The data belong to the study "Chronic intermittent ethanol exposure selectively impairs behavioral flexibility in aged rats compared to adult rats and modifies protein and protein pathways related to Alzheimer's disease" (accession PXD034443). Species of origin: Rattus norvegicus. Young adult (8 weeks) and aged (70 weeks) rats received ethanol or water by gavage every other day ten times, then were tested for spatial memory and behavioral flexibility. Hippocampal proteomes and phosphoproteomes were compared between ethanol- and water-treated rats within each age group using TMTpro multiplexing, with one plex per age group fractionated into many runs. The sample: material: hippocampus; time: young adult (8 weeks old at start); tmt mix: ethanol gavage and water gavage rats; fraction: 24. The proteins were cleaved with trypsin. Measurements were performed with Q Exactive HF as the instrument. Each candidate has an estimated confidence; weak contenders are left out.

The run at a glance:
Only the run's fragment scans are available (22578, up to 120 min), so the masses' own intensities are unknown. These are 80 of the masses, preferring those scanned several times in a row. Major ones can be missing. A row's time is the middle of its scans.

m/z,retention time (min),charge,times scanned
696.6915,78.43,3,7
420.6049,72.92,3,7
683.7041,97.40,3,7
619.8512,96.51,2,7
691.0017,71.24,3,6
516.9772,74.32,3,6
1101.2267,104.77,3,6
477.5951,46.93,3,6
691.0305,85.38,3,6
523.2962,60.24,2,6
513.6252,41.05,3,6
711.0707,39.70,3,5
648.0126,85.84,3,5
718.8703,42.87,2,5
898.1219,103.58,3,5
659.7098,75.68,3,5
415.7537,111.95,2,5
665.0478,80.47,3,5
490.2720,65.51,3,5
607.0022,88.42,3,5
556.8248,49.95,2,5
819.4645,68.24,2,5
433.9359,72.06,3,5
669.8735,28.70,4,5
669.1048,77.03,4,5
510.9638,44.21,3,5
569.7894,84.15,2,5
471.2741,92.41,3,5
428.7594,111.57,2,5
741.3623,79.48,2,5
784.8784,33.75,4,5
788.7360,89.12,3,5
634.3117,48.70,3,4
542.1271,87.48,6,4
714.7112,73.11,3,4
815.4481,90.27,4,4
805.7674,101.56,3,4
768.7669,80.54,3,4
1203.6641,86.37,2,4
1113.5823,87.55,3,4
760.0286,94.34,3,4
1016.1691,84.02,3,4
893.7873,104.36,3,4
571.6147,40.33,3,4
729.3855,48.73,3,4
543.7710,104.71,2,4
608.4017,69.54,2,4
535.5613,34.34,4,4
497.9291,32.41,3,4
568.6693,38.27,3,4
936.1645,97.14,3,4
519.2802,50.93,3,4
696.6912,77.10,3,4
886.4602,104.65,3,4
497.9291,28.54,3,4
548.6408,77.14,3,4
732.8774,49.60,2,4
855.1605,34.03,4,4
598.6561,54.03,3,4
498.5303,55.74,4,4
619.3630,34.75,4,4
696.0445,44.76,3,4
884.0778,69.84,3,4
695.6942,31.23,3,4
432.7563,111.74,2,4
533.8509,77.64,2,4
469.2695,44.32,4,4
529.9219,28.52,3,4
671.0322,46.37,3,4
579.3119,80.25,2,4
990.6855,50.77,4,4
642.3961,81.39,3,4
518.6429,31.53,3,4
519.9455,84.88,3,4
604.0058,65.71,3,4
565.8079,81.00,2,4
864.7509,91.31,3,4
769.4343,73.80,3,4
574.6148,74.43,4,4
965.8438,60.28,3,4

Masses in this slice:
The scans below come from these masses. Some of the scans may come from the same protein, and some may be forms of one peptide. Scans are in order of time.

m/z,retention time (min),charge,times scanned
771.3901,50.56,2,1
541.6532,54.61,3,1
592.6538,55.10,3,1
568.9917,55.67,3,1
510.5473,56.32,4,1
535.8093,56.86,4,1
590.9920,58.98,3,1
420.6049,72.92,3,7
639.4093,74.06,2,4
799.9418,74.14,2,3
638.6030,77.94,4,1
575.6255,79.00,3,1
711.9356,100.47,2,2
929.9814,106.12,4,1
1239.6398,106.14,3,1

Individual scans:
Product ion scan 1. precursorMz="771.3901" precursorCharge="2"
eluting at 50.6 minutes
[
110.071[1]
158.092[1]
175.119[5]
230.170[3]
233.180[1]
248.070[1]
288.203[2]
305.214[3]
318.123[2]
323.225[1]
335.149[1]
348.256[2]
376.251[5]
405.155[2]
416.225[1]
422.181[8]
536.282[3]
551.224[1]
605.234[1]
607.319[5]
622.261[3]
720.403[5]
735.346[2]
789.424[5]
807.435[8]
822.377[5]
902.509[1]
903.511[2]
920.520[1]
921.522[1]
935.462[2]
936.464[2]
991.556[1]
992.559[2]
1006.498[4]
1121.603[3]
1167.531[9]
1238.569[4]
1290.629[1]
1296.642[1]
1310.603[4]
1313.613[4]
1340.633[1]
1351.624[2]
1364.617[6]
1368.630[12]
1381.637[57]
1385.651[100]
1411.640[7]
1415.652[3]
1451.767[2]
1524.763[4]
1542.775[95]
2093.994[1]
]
Explained peaks: 175.119 (y1), 335.149 (y2), 422.181 (y3), 551.224 (y4), 622.261 (y5), 735.346 (y6), 822.377 (y7), 935.462 (y8), 1006.498 (y9), 376.251 (b1), 536.282 (b2), 607.319 (b3), 720.403 (b4), 807.435 (b5), 920.520 (b6), 991.556 (b7), 158.092 (y1-NH3), 318.123 (y2-NH3), 405.155 (y3-NH3), 605.234 (y5-NH3), 789.424 (b5-H2O), 902.509 (b6-H2O), 348.256 (a1), 305.214 (intact tag)
Proposed peptides:
#1 [TMTpro]-AC[Carbamidomethyl]ALSIAESC[Carbamidomethyl]R: 99%
Source protein: Succinate dehydrogenase [ubiquinone] flavoprotein subunit, mitochondrial (Sdha, Q920L2)

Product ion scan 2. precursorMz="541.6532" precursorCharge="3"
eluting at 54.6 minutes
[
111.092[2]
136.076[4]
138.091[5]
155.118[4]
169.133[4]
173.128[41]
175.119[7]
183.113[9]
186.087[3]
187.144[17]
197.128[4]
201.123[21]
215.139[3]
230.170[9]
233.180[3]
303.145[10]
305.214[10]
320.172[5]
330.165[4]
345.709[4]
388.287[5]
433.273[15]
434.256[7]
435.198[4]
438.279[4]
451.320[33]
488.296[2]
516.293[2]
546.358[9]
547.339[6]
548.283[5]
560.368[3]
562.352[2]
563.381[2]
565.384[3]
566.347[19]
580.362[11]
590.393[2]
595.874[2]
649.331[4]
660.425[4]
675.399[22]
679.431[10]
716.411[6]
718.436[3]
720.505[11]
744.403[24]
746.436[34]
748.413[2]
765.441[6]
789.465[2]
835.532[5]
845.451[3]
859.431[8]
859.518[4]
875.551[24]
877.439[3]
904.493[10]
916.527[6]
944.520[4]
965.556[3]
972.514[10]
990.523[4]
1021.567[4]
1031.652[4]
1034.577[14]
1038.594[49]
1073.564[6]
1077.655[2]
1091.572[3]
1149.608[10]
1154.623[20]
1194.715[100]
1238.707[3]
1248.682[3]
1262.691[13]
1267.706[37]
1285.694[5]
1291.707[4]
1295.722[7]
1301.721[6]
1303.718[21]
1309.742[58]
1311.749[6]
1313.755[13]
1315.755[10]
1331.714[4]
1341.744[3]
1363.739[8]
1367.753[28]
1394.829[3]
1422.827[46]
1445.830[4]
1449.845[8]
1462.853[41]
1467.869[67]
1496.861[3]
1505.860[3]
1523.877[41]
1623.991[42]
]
Explained peaks: 451.320 (y1), 566.347 (y2), 679.431 (y3), 875.551 (y5), 438.279 (y5(2+)), 1031.652 (y6), 1194.715 (y7), 1309.742 (y8), 1422.827 (y9), 1523.877 (y10), 201.123 (b2), 845.451 (b7), 944.520 (b8), 1505.860 (y10-H2O), 183.113 (b2-H2O), 1154.623 (b10-H2O), 173.128 (a2), 916.527 (a8), 330.165 (TLD internal), 435.198 (DYR internal), 516.293 (YRPV internal), 548.283 (LDYR internal), 136.076 (Imm-Y), 305.214 (intact tag)
Proposed peptides:
#1 VTLDYRPVIDK[TMTpro]: 99%
Source protein: Succinate dehydrogenase [ubiquinone] flavoprotein subunit, mitochondrial (Sdha, Q920L2)

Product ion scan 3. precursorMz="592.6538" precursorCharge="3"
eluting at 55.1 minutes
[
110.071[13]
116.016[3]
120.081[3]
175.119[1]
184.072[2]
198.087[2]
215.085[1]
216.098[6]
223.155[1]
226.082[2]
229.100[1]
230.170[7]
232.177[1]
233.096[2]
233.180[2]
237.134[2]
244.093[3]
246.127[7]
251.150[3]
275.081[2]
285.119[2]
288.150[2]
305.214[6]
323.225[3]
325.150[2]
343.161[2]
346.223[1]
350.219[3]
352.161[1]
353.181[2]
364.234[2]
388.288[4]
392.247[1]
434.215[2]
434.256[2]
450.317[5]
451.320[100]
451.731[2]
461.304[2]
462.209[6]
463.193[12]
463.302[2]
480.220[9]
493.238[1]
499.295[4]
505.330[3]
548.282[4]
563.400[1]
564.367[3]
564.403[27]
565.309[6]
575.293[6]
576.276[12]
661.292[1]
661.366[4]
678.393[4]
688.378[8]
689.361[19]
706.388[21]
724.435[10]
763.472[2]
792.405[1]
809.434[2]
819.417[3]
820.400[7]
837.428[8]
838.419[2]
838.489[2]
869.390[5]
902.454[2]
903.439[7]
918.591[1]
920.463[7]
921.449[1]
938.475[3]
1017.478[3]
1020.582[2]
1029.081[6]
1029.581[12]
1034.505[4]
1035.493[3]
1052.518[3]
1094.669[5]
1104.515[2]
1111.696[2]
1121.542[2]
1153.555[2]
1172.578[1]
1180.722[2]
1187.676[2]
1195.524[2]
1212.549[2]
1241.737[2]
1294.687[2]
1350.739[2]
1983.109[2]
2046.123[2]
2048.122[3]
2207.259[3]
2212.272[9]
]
Explained peaks: 451.320 (y1), 564.403 (y2), 724.435 (y3), 244.093 (b2), 343.161 (b3), 480.220 (b4), 706.388 (b6), 837.428 (b7), 938.475 (b8), 1052.518 (b9), 1212.549 (b10), 226.082 (b2-H2O), 325.150 (b3-H2O), 462.209 (b4-H2O), 463.193 (b4-NH3), 575.293 (b5-H2O), 576.276 (b5-NH3), 288.150 (b5-H2O(2+)), 688.378 (b6-H2O), 689.361 (b6-NH3), 819.417 (b7-H2O), 820.400 (b7-NH3), 920.463 (b8-H2O), 921.449 (b8-NH3), 1034.505 (b9-H2O), 1035.493 (b9-NH3), 1195.524 (b10-NH3), 216.098 (a2), 678.393 (a6), 809.434 (a7), 215.085 (MT-H2O internal), 223.155 (HL-CO internal), 233.096 (MT internal), 237.134 (VH internal), 251.150 (HL internal), 275.081 (NC[Carbamidomethyl] internal), 350.219 (VHL internal), 352.161 (DVH internal), 364.234 (HLL internal), 463.302 (VHLL internal), 110.071 (Imm-H), 305.214 (intact tag)
Proposed peptides:
#1 QDVHLLMTNC[Carbamidomethyl]IK[TMTpro]: 99%
Source protein: AP-1 complex subunit gamma (Ap1g1, A0A8I5Y697)

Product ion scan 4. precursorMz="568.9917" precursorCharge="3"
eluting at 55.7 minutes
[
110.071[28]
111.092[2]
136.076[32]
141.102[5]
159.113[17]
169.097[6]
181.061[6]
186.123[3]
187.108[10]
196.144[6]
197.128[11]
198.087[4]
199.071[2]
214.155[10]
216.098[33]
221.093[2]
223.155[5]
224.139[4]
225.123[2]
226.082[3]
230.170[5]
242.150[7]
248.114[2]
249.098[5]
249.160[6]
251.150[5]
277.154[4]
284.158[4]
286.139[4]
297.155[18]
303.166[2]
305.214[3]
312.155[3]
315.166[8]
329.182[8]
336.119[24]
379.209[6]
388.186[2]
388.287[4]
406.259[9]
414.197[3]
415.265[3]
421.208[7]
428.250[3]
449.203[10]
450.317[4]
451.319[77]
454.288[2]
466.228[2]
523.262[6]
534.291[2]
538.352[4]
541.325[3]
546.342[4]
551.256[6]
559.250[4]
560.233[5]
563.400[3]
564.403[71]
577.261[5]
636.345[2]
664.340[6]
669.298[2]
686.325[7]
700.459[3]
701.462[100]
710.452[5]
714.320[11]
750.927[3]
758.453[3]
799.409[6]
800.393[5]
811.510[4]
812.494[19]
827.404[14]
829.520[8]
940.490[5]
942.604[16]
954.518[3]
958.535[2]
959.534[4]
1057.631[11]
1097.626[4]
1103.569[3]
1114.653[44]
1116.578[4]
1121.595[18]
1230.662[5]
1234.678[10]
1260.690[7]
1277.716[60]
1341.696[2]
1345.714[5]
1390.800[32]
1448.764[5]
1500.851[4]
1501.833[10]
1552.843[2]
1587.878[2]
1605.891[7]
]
Explained peaks: 451.319 (y1), 564.403 (y2), 701.462 (y3), 829.520 (y4), 415.265 (y4(2+)), 942.604 (y5), 1057.631 (y6), 1114.653 (y7), 1277.716 (y8), 1390.800 (y9), 1605.891 (y11), 187.108 (b2), 315.166 (b3), 428.250 (b4), 811.510 (y4-H2O), 812.494 (y4-NH3), 1097.626 (y7-NH3), 1260.690 (y8-NH3), 1500.851 (y10-H2O), 1501.833 (y10-NH3), 750.927 (y10-H2O(2+)), 1587.878 (y11-H2O), 169.097 (b2-H2O), 297.155 (b3-H2O), 159.113 (a2), 198.087 (SQ-H2O internal), 214.155 (QL-CO internal), 216.098 (SQ internal), 221.093 (YG internal), 223.155 (HL-CO internal), 242.150 (QL internal), 249.160 (LY-CO internal), 251.150 (HL internal), 277.154 (LY internal), 286.139 (GDL internal), 329.182 (SQL internal), 336.119 (YGD internal), 379.209 (LQH internal), 414.197 (GDLQ internal), 449.203 (LYGD internal), 110.071 (Imm-H), 136.076 (Imm-Y), 305.214 (intact tag)
Proposed peptides:
#1 VSQLYGDLQHLK[TMTpro]: 99%
Source protein: Succinate dehydrogenase [ubiquinone] flavoprotein subunit, mitochondrial (Sdha, Q920L2)

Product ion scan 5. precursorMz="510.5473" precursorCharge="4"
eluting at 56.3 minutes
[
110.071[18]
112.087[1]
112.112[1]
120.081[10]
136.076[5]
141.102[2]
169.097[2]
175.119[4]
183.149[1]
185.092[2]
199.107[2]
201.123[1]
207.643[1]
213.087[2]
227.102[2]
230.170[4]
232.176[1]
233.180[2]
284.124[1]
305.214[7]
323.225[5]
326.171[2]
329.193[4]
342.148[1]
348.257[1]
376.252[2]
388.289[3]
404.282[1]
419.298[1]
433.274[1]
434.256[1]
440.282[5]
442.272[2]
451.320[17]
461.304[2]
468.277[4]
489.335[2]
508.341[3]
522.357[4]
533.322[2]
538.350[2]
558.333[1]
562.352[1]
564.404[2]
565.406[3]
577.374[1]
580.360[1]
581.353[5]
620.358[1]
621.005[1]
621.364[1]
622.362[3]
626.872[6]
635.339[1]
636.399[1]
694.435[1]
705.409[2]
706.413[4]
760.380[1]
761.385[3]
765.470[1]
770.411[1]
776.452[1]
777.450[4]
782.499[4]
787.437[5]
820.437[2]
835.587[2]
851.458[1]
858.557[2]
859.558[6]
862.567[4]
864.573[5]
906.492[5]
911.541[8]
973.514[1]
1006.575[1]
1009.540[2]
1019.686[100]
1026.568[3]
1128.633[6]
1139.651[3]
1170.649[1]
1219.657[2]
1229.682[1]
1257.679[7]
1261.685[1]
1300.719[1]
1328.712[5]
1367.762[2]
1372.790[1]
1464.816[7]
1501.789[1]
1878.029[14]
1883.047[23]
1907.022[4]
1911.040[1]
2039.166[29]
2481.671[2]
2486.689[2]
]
Explained peaks: 175.119 (y1), 329.193 (y3), 782.499 (y7), 911.541 (y8), 1026.568 (y9), 1139.651 (y10), 626.872 (y11(2+)), 1367.762 (y12), 1464.816 (y13), 787.437 (b4), 1128.633 (b7), 1257.679 (b8), 1328.712 (b9), 622.362 (b14(3+)), 581.353 (y5-NH3), 694.435 (y6-NH3), 765.470 (y7-NH3), 1009.540 (y9-NH3), 558.333 (b2-NH3), 770.411 (b4-NH3), 1229.682 (a8), 1300.719 (a9), 2039.166 (p), 112.087 (Imm-R-NH3), 305.214 (intact tag)
Proposed peptides:
#1 [TMTpro]-NRPDLIDEALLRPGR: 99%
Source protein: Vesicle-fusing ATPase (Nsf, Q9QUL6)

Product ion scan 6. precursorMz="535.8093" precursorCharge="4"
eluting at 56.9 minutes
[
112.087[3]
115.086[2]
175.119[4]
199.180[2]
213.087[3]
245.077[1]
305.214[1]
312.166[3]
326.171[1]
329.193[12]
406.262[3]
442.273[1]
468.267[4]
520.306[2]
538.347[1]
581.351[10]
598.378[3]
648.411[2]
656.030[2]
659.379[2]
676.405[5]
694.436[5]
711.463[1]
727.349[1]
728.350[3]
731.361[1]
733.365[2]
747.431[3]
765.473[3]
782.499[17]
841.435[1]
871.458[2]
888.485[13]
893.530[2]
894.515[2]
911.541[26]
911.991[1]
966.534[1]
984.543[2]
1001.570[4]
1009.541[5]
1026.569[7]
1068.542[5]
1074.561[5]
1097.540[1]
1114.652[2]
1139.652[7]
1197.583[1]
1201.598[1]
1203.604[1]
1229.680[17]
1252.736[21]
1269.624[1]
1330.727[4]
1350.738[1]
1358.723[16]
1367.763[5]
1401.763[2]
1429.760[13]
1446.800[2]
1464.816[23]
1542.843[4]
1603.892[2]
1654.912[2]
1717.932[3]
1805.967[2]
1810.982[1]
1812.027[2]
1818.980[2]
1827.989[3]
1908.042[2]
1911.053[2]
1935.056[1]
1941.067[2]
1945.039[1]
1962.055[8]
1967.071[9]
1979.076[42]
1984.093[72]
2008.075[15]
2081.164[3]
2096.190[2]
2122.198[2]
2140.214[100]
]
Relative to scan 5, this peptide measures about 101.05 Da heavier. Shared peaks include scan 5's y1, y3, y7, y8, y9, y10, y12 and y13. Shifted by that mass: scan 5's b4 to 888.485 (b5 here), b7 to 1229.680 (b8 here), b8 to 1358.723 (b9 here), b9 to 1429.760 (b10 here).
Explained peaks: 175.119 (y1), 329.193 (y3), 598.378 (y5), 711.463 (y6), 782.499 (y7), 911.541 (y8), 1026.569 (y9), 1139.652 (y10), 1252.736 (y11), 1367.763 (y12), 1464.816 (y13), 406.262 (b1), 520.306 (b2), 676.405 (b3), 888.485 (b5), 1001.570 (b6), 1114.652 (b7), 1229.680 (b8), 1358.723 (b9), 1429.760 (b10), 1542.843 (b11), 1812.027 (b13), 312.166 (y3-NH3), 468.267 (y4-NH3), 581.351 (y5-NH3), 694.436 (y6-NH3), 765.473 (y7-NH3), 893.530 (y8-H2O), 894.515 (y8-NH3), 1009.541 (y9-NH3), 1350.738 (y12-NH3), 1446.800 (y13-H2O), 1603.892 (y14-NH3), 1717.932 (y15-NH3), 659.379 (b3-NH3), 871.458 (b5-NH3), 984.543 (b6-NH3), 648.411 (a3), 1330.727 (a9), 1401.763 (a10), 2140.214 (p), 213.087 (PD internal), 245.077 (DE internal), 326.171 (PDL internal), 112.087 (Imm-R-NH3), 305.214 (intact tag)
Proposed peptides:
#1 [TMTpro]-TNRPDLIDEALLRPGR: 99%
Source protein: Vesicle-fusing ATPase (Nsf, Q9QUL6)

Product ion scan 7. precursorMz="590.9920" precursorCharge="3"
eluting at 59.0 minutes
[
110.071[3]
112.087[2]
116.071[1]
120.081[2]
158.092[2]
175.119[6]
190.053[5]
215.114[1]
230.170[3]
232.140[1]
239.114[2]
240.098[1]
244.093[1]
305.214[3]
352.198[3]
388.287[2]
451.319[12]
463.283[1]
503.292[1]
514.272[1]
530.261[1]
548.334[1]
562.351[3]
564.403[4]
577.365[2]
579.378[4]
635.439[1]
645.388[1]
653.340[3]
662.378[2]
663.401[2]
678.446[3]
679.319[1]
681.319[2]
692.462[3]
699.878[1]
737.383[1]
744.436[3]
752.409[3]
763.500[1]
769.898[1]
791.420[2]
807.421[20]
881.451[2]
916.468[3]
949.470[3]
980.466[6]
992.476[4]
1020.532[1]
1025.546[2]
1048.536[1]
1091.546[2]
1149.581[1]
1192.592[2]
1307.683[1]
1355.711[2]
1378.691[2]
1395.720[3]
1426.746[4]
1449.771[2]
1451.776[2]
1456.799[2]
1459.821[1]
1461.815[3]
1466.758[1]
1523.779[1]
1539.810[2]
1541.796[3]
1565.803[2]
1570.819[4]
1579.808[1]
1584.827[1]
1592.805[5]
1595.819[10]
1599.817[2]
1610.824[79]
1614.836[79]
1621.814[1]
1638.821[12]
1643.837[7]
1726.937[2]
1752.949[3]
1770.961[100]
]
Explained peaks: 175.119 (y1), 232.140 (y2), 503.292 (y5), 744.436 (y7), 1395.720 (y14), 463.283 (b2), 562.351 (b3), 663.401 (b4), 1355.711 (b11), 1426.746 (b12), 158.092 (y1-NH3), 215.114 (y2-NH3), 992.476 (y10-NH3), 1091.546 (y11-NH3), 1192.592 (y12-NH3), 1378.691 (y14-NH3), 645.388 (b4-H2O), 1770.961 (p), 112.087 (Imm-R-NH3), 305.214 (intact tag)
Proposed peptides:
#1 [TMTpro]-ASVTVGGEQISAIGR and a sodium ion in place of a proton (+21.982 Da), position not fixed by the fragments: 40%
Source protein: D-aminoacyl-tRNA deacylase (Dtd1, B0K014), if the peptide is right

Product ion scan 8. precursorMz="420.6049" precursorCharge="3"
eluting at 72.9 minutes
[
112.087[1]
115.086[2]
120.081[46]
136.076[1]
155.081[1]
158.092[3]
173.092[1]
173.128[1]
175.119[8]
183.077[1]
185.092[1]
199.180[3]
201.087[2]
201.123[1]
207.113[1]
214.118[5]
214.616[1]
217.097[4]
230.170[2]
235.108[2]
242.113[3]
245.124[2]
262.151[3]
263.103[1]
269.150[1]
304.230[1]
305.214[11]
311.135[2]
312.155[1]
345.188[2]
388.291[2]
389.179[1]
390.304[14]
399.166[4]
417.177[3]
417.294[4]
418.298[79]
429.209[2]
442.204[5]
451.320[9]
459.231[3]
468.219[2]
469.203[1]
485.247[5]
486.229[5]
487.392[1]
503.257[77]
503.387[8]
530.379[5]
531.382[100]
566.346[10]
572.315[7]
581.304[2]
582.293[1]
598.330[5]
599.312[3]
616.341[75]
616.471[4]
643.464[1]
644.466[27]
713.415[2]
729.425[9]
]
Explained peaks: 175.119 (y1), 262.151 (y2), 345.188 (y3), 503.257 (y5), 616.341 (y6), 729.425 (y7), 418.298 (b1), 531.382 (b2), 644.466 (b3), 158.092 (y1-NH3), 245.124 (y2-NH3), 429.209 (y4-NH3), 214.616 (y4-H2O(2+)), 485.247 (y5-H2O), 486.229 (y5-NH3), 598.330 (y6-H2O), 599.312 (y6-NH3), 390.304 (a1), 503.387 (a2), 616.471 (a3), 185.092 (TT[Dehydrated] internal), 242.113 (GTT[Dehydrated] internal), 112.087 (Imm-R-NH3), 305.214 (intact tag)
Proposed peptides:
#1 [TMTpro]-LLIIGTT[Dehydrated]SR: 70%
#2 [TMTpro]-LLIIGT[Dehydrated]TSR: 20%
Source protein: Vesicle-fusing ATPase (Nsf, Q9QUL6)

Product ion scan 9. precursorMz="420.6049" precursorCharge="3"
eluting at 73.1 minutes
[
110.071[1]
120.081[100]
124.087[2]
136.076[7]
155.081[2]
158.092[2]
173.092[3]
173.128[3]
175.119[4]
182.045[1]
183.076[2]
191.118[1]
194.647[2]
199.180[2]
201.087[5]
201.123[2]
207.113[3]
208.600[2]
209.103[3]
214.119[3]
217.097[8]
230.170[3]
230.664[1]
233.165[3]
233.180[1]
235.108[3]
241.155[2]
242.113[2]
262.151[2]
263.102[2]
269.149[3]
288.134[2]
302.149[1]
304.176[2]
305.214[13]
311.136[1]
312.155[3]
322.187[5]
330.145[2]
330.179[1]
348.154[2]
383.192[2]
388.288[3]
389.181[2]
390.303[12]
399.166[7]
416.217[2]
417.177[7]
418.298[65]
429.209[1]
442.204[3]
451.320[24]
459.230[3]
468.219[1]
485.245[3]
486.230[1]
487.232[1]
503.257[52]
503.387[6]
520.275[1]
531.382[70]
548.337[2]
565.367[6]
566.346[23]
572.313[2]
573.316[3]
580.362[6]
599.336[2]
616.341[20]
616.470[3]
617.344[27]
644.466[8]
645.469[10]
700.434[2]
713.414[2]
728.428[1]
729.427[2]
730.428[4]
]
Explained peaks: 175.119 (y1), 262.151 (y2), 503.257 (y5), 616.341 (y6), 729.427 (y7), 418.298 (b1), 531.382 (b2), 644.466 (b3), 158.092 (y1-NH3), 429.209 (y4-NH3), 485.245 (y5-H2O), 486.230 (y5-NH3), 390.303 (a1), 503.387 (a2), 616.470 (a3), 242.113 (GTT[Dehydrated] internal), 305.214 (intact tag)
Proposed peptides:
#1 [TMTpro]-LLIIGTT[Dehydrated]SR: 45%
#2 [TMTpro]-LLIIGT[Dehydrated]TSR: 40%
Source protein: Vesicle-fusing ATPase (Nsf, Q9QUL6)

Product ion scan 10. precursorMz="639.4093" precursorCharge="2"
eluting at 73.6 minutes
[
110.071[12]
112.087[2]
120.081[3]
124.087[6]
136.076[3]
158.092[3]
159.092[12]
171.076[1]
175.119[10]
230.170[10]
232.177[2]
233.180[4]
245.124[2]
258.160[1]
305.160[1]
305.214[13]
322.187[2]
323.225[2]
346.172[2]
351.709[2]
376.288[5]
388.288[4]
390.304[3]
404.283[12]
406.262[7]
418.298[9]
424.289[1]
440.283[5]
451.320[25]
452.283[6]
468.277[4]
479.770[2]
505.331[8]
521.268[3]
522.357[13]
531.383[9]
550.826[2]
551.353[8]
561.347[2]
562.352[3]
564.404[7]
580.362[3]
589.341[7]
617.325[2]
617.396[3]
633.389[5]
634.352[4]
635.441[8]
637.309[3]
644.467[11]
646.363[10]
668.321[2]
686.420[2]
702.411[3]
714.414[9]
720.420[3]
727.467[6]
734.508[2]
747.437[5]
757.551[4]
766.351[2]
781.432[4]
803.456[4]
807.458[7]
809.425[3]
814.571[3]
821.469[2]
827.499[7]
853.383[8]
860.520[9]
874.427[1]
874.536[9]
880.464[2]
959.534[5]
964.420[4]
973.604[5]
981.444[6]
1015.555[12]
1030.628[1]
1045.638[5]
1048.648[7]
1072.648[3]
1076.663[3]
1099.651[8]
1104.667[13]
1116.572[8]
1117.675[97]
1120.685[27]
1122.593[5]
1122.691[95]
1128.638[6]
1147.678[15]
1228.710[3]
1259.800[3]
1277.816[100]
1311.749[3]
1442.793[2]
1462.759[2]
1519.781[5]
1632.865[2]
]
Explained peaks: 175.119 (y1), 521.268 (y5), 634.352 (y6), 747.437 (y7), 860.520 (y8), 418.298 (b1), 531.383 (b2), 644.467 (b3), 757.551 (b4), 814.571 (b5), 158.092 (y1-NH3), 245.124 (y2-NH3), 346.172 (y3-NH3), 617.325 (y6-NH3), 390.304 (a1), 1277.816 (p), 112.087 (Imm-R-NH3), 305.214 (intact tag)
Proposed peptides:
#1 [TMTpro]-LLIIGTTSR: 90%
Source protein: Vesicle-fusing ATPase (Nsf, Q9QUL6)

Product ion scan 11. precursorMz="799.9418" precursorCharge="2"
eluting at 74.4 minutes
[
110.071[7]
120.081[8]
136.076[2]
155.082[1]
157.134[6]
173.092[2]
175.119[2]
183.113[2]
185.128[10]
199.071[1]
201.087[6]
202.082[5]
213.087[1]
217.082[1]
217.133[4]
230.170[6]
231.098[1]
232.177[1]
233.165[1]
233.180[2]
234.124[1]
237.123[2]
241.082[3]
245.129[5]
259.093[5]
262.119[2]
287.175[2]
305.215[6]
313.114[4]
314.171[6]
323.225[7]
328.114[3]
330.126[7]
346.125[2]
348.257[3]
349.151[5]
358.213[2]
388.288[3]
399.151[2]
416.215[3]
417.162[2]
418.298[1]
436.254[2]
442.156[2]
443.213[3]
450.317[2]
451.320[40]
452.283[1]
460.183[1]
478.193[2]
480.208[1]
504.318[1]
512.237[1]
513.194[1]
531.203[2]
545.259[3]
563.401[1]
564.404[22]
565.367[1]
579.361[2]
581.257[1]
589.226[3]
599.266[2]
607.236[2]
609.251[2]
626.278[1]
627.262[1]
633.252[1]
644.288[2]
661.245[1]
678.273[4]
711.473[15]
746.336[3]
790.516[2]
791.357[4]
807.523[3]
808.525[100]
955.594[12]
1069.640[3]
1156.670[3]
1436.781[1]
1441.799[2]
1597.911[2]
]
Explained peaks: 451.320 (y1), 564.404 (y2), 711.473 (y3), 808.525 (y4), 955.594 (y5), 1069.640 (y6), 1156.670 (y7), 185.128 (b2), 314.171 (b3), 443.213 (b4), 644.288 (b6), 791.357 (b7), 790.516 (y4-H2O), 512.237 (b5-H2O), 626.278 (b6-H2O), 627.262 (b6-NH3), 157.134 (a2), 173.092 (AE-CO internal), 199.071 (ES-H2O internal), 201.087 (AE internal), 202.082 (SN internal), 217.082 (ES internal), 217.133 (FP-CO internal), 231.098 (EE-CO internal), 234.124 (NF-CO internal), 241.082 (EE-H2O internal), 245.129 (FP internal), 259.093 (EE internal), 262.119 (NF internal), 328.114 (EES-H2O internal), 346.125 (EES internal), 349.151 (SNF internal), 358.213 (PFI internal), 417.162 (AEES internal), 478.193 (ESNF internal), 120.081 (Imm-F), 305.215 (intact tag)
Proposed peptides:
#1 IAEESNFPFIK[TMTpro]: 99%
Source protein: Vesicle-fusing ATPase (Nsf, Q9QUL6)

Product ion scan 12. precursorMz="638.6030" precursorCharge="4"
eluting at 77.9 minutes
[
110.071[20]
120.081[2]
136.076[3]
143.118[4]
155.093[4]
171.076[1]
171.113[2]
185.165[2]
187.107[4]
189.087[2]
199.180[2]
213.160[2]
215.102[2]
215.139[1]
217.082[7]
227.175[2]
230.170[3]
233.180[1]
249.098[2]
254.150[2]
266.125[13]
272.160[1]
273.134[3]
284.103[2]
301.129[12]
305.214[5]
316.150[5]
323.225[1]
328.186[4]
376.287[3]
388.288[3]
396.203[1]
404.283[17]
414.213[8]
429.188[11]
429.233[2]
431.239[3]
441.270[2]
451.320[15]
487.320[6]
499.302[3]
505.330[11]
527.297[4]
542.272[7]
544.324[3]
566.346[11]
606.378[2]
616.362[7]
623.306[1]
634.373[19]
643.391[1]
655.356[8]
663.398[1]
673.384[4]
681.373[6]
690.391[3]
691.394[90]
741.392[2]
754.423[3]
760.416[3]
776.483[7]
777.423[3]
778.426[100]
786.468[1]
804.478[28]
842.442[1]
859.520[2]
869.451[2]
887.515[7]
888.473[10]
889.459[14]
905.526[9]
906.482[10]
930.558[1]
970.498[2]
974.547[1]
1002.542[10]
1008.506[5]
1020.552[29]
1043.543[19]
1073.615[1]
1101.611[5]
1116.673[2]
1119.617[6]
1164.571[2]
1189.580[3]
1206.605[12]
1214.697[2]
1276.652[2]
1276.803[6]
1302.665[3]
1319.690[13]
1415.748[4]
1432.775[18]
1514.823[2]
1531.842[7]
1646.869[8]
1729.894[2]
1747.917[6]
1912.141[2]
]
Explained peaks: 451.320 (y1), 566.346 (y2), 681.373 (y3), 778.426 (y4), 906.482 (y5), 1043.543 (y6), 1206.605 (y7), 1319.690 (y8), 1432.775 (y9), 1531.842 (y10), 1646.869 (y11), 1747.917 (y12), 404.283 (b1), 505.330 (b2), 634.373 (b3), 691.394 (b4), 804.478 (b5), 905.526 (b6), 1020.552 (b7), 1119.617 (b8), 760.416 (y4-H2O), 888.473 (y5-H2O), 889.459 (y5-NH3), 1189.580 (y7-NH3), 1302.665 (y8-NH3), 1415.748 (y9-NH3), 1514.823 (y10-NH3), 1729.894 (y12-H2O), 487.320 (b2-H2O), 616.362 (b3-H2O), 673.384 (b4-H2O), 786.468 (b5-H2O), 887.515 (b6-H2O), 1002.542 (b7-H2O), 1101.611 (b8-H2O), 1214.697 (b9-H2O), 376.287 (a1), 606.378 (a3), 663.398 (a4), 776.483 (a5), 143.118 (GL-CO internal), 171.113 (GL internal), 185.165 (VI-CO internal), 187.107 (DV-CO internal), 189.087 (TD-CO internal), 199.180 (IL-CO internal), 213.160 (VI internal), 215.102 (DV internal), 215.139 (LT internal), 217.082 (TD internal), 227.175 (IL internal), 254.150 (GLT-H2O internal), 266.125 (HQ internal), 272.160 (GLT internal), 273.134 (YH-CO internal), 301.129 (YH internal), 316.150 (TDV internal), 328.186 (DVI internal), 414.213 (LYH internal), 429.188 (YHQ internal), 429.233 (LTDV internal), 441.270 (DVIL internal), 527.297 (ILYH internal), 542.272 (LYHQ internal), 110.071 (Imm-H), 136.076 (Imm-Y), 305.214 (intact tag)
Proposed peptides:
#1 [TMTpro]-VTEGLTDVILYHQPDDK[TMTpro]: 99%
Source protein: Heterogeneous nuclear ribonucleoprotein Q (Syncrip, M0R735)

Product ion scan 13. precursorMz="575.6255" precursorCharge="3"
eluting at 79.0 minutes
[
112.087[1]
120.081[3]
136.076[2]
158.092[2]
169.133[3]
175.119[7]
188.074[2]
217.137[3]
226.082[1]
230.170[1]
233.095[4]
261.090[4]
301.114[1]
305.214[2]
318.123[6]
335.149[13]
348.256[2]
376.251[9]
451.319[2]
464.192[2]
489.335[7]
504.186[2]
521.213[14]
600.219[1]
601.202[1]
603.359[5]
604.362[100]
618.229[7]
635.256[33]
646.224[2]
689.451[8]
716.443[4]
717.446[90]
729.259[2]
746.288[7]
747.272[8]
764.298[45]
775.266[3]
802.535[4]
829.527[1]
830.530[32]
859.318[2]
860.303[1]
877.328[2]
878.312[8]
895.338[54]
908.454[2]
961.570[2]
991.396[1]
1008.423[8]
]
Explained peaks: 175.119 (y1), 335.149 (y2), 464.192 (y3), 521.213 (y4), 635.256 (y5), 764.298 (y6), 895.338 (y7), 1008.423 (y8), 376.251 (b1), 489.335 (b2), 604.362 (b3), 717.446 (b4), 830.530 (b5), 961.570 (b6), 158.092 (y1-NH3), 318.123 (y2-NH3), 504.186 (y4-NH3), 618.229 (y5-NH3), 746.288 (y6-H2O), 747.272 (y6-NH3), 877.328 (y7-H2O), 878.312 (y7-NH3), 991.396 (y8-NH3), 348.256 (a1), 689.451 (a4), 802.535 (a5), 233.095 (ME-CO internal), 261.090 (ME internal), 301.114 (ENG internal), 112.087 (Imm-R-NH3), 305.214 (intact tag)
Proposed peptides:
#1 [TMTpro]-ALDLLMENGEC[Carbamidomethyl]R: 99%
Source protein: Succinate dehydrogenase [ubiquinone] flavoprotein subunit, mitochondrial (Sdha, Q920L2)

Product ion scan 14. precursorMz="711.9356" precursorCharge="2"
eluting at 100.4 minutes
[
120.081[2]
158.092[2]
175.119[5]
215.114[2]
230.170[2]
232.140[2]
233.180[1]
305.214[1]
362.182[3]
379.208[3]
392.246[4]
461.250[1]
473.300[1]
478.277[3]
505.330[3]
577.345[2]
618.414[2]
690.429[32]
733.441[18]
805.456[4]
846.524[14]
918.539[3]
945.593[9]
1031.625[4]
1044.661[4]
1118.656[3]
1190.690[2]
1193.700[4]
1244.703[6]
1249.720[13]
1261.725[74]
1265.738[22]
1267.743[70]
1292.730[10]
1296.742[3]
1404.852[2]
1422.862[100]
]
Explained peaks: 175.119 (y1), 232.140 (y2), 379.208 (y3), 478.277 (y4), 577.345 (y5), 690.429 (y6), 805.456 (y7), 918.539 (y8), 1031.625 (y9), 392.246 (b1), 505.330 (b2), 618.414 (b3), 733.441 (b4), 846.524 (b5), 945.593 (b6), 1044.661 (b7), 158.092 (y1-NH3), 215.114 (y2-NH3), 362.182 (y3-NH3), 461.250 (y4-NH3), 1422.862 (p), 120.081 (Imm-F), 305.214 (intact tag)
Proposed peptides:
#1 [TMTpro]-SLLDLVVFGR: 99%
Source protein: Succinate dehydrogenase [ubiquinone] flavoprotein subunit, mitochondrial (Sdha, Q920L2)

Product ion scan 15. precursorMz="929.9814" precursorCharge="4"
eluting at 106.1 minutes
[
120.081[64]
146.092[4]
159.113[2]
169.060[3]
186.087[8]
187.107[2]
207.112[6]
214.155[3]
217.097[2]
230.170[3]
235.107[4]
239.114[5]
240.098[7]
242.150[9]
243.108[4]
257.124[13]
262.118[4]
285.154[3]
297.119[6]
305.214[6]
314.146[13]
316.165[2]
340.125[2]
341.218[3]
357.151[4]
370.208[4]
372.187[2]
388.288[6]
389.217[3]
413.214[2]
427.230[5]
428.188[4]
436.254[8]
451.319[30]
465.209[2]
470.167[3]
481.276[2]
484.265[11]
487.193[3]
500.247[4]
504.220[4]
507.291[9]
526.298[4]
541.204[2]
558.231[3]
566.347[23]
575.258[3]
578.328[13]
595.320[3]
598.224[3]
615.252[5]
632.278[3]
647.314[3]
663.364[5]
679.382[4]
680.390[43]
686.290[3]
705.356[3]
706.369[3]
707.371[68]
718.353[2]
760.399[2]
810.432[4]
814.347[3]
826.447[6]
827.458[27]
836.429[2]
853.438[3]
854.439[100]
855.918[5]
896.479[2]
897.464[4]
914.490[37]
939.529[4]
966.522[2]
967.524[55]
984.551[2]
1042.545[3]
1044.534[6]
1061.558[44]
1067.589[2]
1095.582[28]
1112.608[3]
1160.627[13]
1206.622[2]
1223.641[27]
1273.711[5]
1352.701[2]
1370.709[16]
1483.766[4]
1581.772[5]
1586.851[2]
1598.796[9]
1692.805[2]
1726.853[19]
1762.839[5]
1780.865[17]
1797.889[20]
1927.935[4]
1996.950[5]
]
Explained peaks: 451.319 (y1), 566.347 (y2), 680.390 (y3), 827.458 (y4), 914.490 (y5), 1061.558 (y6), 1160.627 (y7), 1273.711 (y8), 1586.851 (y11), 436.254 (b1), 507.291 (b2), 578.328 (b3), 707.371 (b4), 854.439 (b5), 967.524 (b6), 1095.582 (b7), 1223.641 (b8), 1370.709 (b9), 1598.796 (b11), 1726.853 (b12), 1797.889 (b13), 663.364 (y3-NH3), 810.432 (y4-NH3), 896.479 (y5-H2O), 897.464 (y5-NH3), 1044.534 (y6-NH3), 836.429 (b5-H2O), 1206.622 (b8-NH3), 1352.701 (b9-H2O), 1581.772 (b11-NH3), 1780.865 (b13-NH3), 1927.935 (b14-NH3), 826.447 (a5), 939.529 (a6), 1067.589 (a7), 159.113 (SV-CO internal), 186.087 (GQ internal), 187.107 (SV internal), 207.112 (FS-CO internal), 214.155 (IQ-CO internal), 217.097 (FS-H2O internal), 235.107 (FS internal), 242.150 (IQ internal), 243.108 (NQ internal), 257.124 (QQ internal), 262.118 (FN internal), 285.154 (VGQ internal), 314.146 (NQA internal), 341.218 (QLV internal), 357.151 (NNQ internal), 370.208 (IQQ internal), 372.187 (SVGQ internal), 389.217 (FIQ internal), 413.214 (VGQQ internal), 427.230 (GQQL internal), 428.188 (NNQA internal), 504.220 (QFNN internal), 120.081 (Imm-F), 305.214 (intact tag)
Proposed peptides:
#1 [TMTpro]-MAAEFIQQFNNQAFSVGQQLVFSFNDK[TMTpro]: 99%
Source protein: a variant or close relative of Vesicle-fusing ATPase (Nsf, Q9QUL6)

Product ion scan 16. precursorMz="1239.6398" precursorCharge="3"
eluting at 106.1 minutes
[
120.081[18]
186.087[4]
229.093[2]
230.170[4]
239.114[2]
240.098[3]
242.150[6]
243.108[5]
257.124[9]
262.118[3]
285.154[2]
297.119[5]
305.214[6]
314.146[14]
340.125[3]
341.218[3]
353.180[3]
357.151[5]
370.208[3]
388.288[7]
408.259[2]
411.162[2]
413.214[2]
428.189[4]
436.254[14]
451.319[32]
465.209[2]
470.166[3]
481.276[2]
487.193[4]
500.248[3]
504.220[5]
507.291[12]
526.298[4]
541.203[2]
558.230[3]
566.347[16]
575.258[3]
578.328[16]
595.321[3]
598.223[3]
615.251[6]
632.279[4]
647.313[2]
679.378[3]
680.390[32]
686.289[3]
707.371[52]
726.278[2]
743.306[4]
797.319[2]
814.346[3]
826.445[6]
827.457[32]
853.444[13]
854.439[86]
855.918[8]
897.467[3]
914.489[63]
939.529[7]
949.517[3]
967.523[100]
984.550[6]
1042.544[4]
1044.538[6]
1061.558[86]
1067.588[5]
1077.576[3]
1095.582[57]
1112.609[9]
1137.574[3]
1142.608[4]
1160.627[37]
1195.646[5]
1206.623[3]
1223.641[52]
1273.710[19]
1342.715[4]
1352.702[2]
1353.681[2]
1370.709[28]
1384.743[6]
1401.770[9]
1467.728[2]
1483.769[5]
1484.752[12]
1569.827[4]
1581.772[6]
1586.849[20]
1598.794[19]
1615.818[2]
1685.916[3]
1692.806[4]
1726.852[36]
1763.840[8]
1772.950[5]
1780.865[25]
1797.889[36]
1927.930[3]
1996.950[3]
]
The same neutral mass as scan 15, at another charge and at about the same time. Shared peaks include scan 15's y2, y3, y4, y5, y6, y7, y8 and y11.
Explained peaks: 451.319 (y1), 566.347 (y2), 680.390 (y3), 827.457 (y4), 914.489 (y5), 1061.558 (y6), 1160.627 (y7), 1273.710 (y8), 1401.770 (y9), 1586.849 (y11), 1685.916 (y12), 1772.950 (y13), 436.254 (b1), 507.291 (b2), 578.328 (b3), 707.371 (b4), 854.439 (b5), 967.523 (b6), 1095.582 (b7), 1223.641 (b8), 1370.709 (b9), 1484.752 (b10), 1598.794 (b11), 1726.852 (b12), 1797.889 (b13), 897.467 (y5-NH3), 1044.538 (y6-NH3), 1142.608 (y7-H2O), 1384.743 (y9-NH3), 1569.827 (y11-NH3), 949.517 (b6-H2O), 1077.576 (b7-H2O), 1206.623 (b8-NH3), 1352.702 (b9-H2O), 1353.681 (b9-NH3), 1467.728 (b10-NH3), 1581.772 (b11-NH3), 1780.865 (b13-NH3), 1927.930 (b14-NH3), 408.259 (a1), 679.378 (a4), 826.445 (a5), 939.529 (a6), 1067.588 (a7), 1195.646 (a8), 1342.715 (a9), 186.087 (GQ internal), 229.093 (NN internal), 242.150 (IQ internal), 243.108 (NQ internal), 257.124 (QQ internal), 262.118 (FN internal), 285.154 (VGQ internal), 314.146 (NQA internal), 341.218 (QLV internal), 357.151 (NNQ internal), 370.208 (IQQ internal), 413.214 (VGQQ internal), 428.189 (NNQA internal), 504.220 (QFNN internal), 120.081 (Imm-F), 305.214 (intact tag)
Proposed peptides:
#1 [TMTpro]-MAAEFIQQFNNQAFSVGQQLVFSFNDK[TMTpro]: 99%
Source protein: a variant or close relative of Vesicle-fusing ATPase (Nsf, Q9QUL6)

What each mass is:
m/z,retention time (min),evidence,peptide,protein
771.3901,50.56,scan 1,[TMTpro]-AC[Carbamidomethyl]ALSIAESC[Carbamidomethyl]R,Sdha
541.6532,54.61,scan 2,VTLDYRPVIDK[TMTpro],Sdha
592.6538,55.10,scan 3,QDVHLLMTNC[Carbamidomethyl]IK[TMTpro],Ap1g1
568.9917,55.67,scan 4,VSQLYGDLQHLK[TMTpro],Sdha
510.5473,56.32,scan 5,[TMTpro]-NRPDLIDEALLRPGR,Nsf
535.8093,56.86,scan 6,[TMTpro]-TNRPDLIDEALLRPGR,Nsf
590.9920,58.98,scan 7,"[TMTpro]-ASVTVGGEQISAIGR and a sodium ion in place of a proton (+21.982 Da), position not fixed by the fragments (only a guess)","Dtd1, if the peptide is right"
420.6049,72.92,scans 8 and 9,[TMTpro]-LLIIGTT[Dehydrated]SR (site uncertain),Nsf
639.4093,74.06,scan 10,[TMTpro]-LLIIGTTSR,Nsf
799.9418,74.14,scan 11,IAEESNFPFIK[TMTpro],Nsf
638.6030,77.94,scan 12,[TMTpro]-VTEGLTDVILYHQPDDK[TMTpro],Syncrip
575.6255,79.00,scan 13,[TMTpro]-ALDLLMENGEC[Carbamidomethyl]R,Sdha
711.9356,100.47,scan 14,[TMTpro]-SLLDLVVFGR,Sdha
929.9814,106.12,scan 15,[TMTpro]-MAAEFIQQFNNQAFSVGQQLVFSFNDK[TMTpro],a variant or close relative of Nsf
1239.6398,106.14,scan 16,[TMTpro]-MAAEFIQQFNNQAFSVGQQLVFSFNDK[TMTpro],a variant or close relative of Nsf

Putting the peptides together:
- Scans 1, 2, 4, 13 and 14: 5 peptides of Succinate dehydrogenase [ubiquinone] flavoprotein subunit, mitochondrial (Sdha, Q920L2). These scans cover residues 213-224, 448-468, 531-542 and 629-639 of its 656 residues.
- Scans 5, 6, 8, 9, 10, 11, 15 and 16: 5 peptides of Vesicle-fusing ATPase (Nsf, Q9QUL6) or of its close relatives.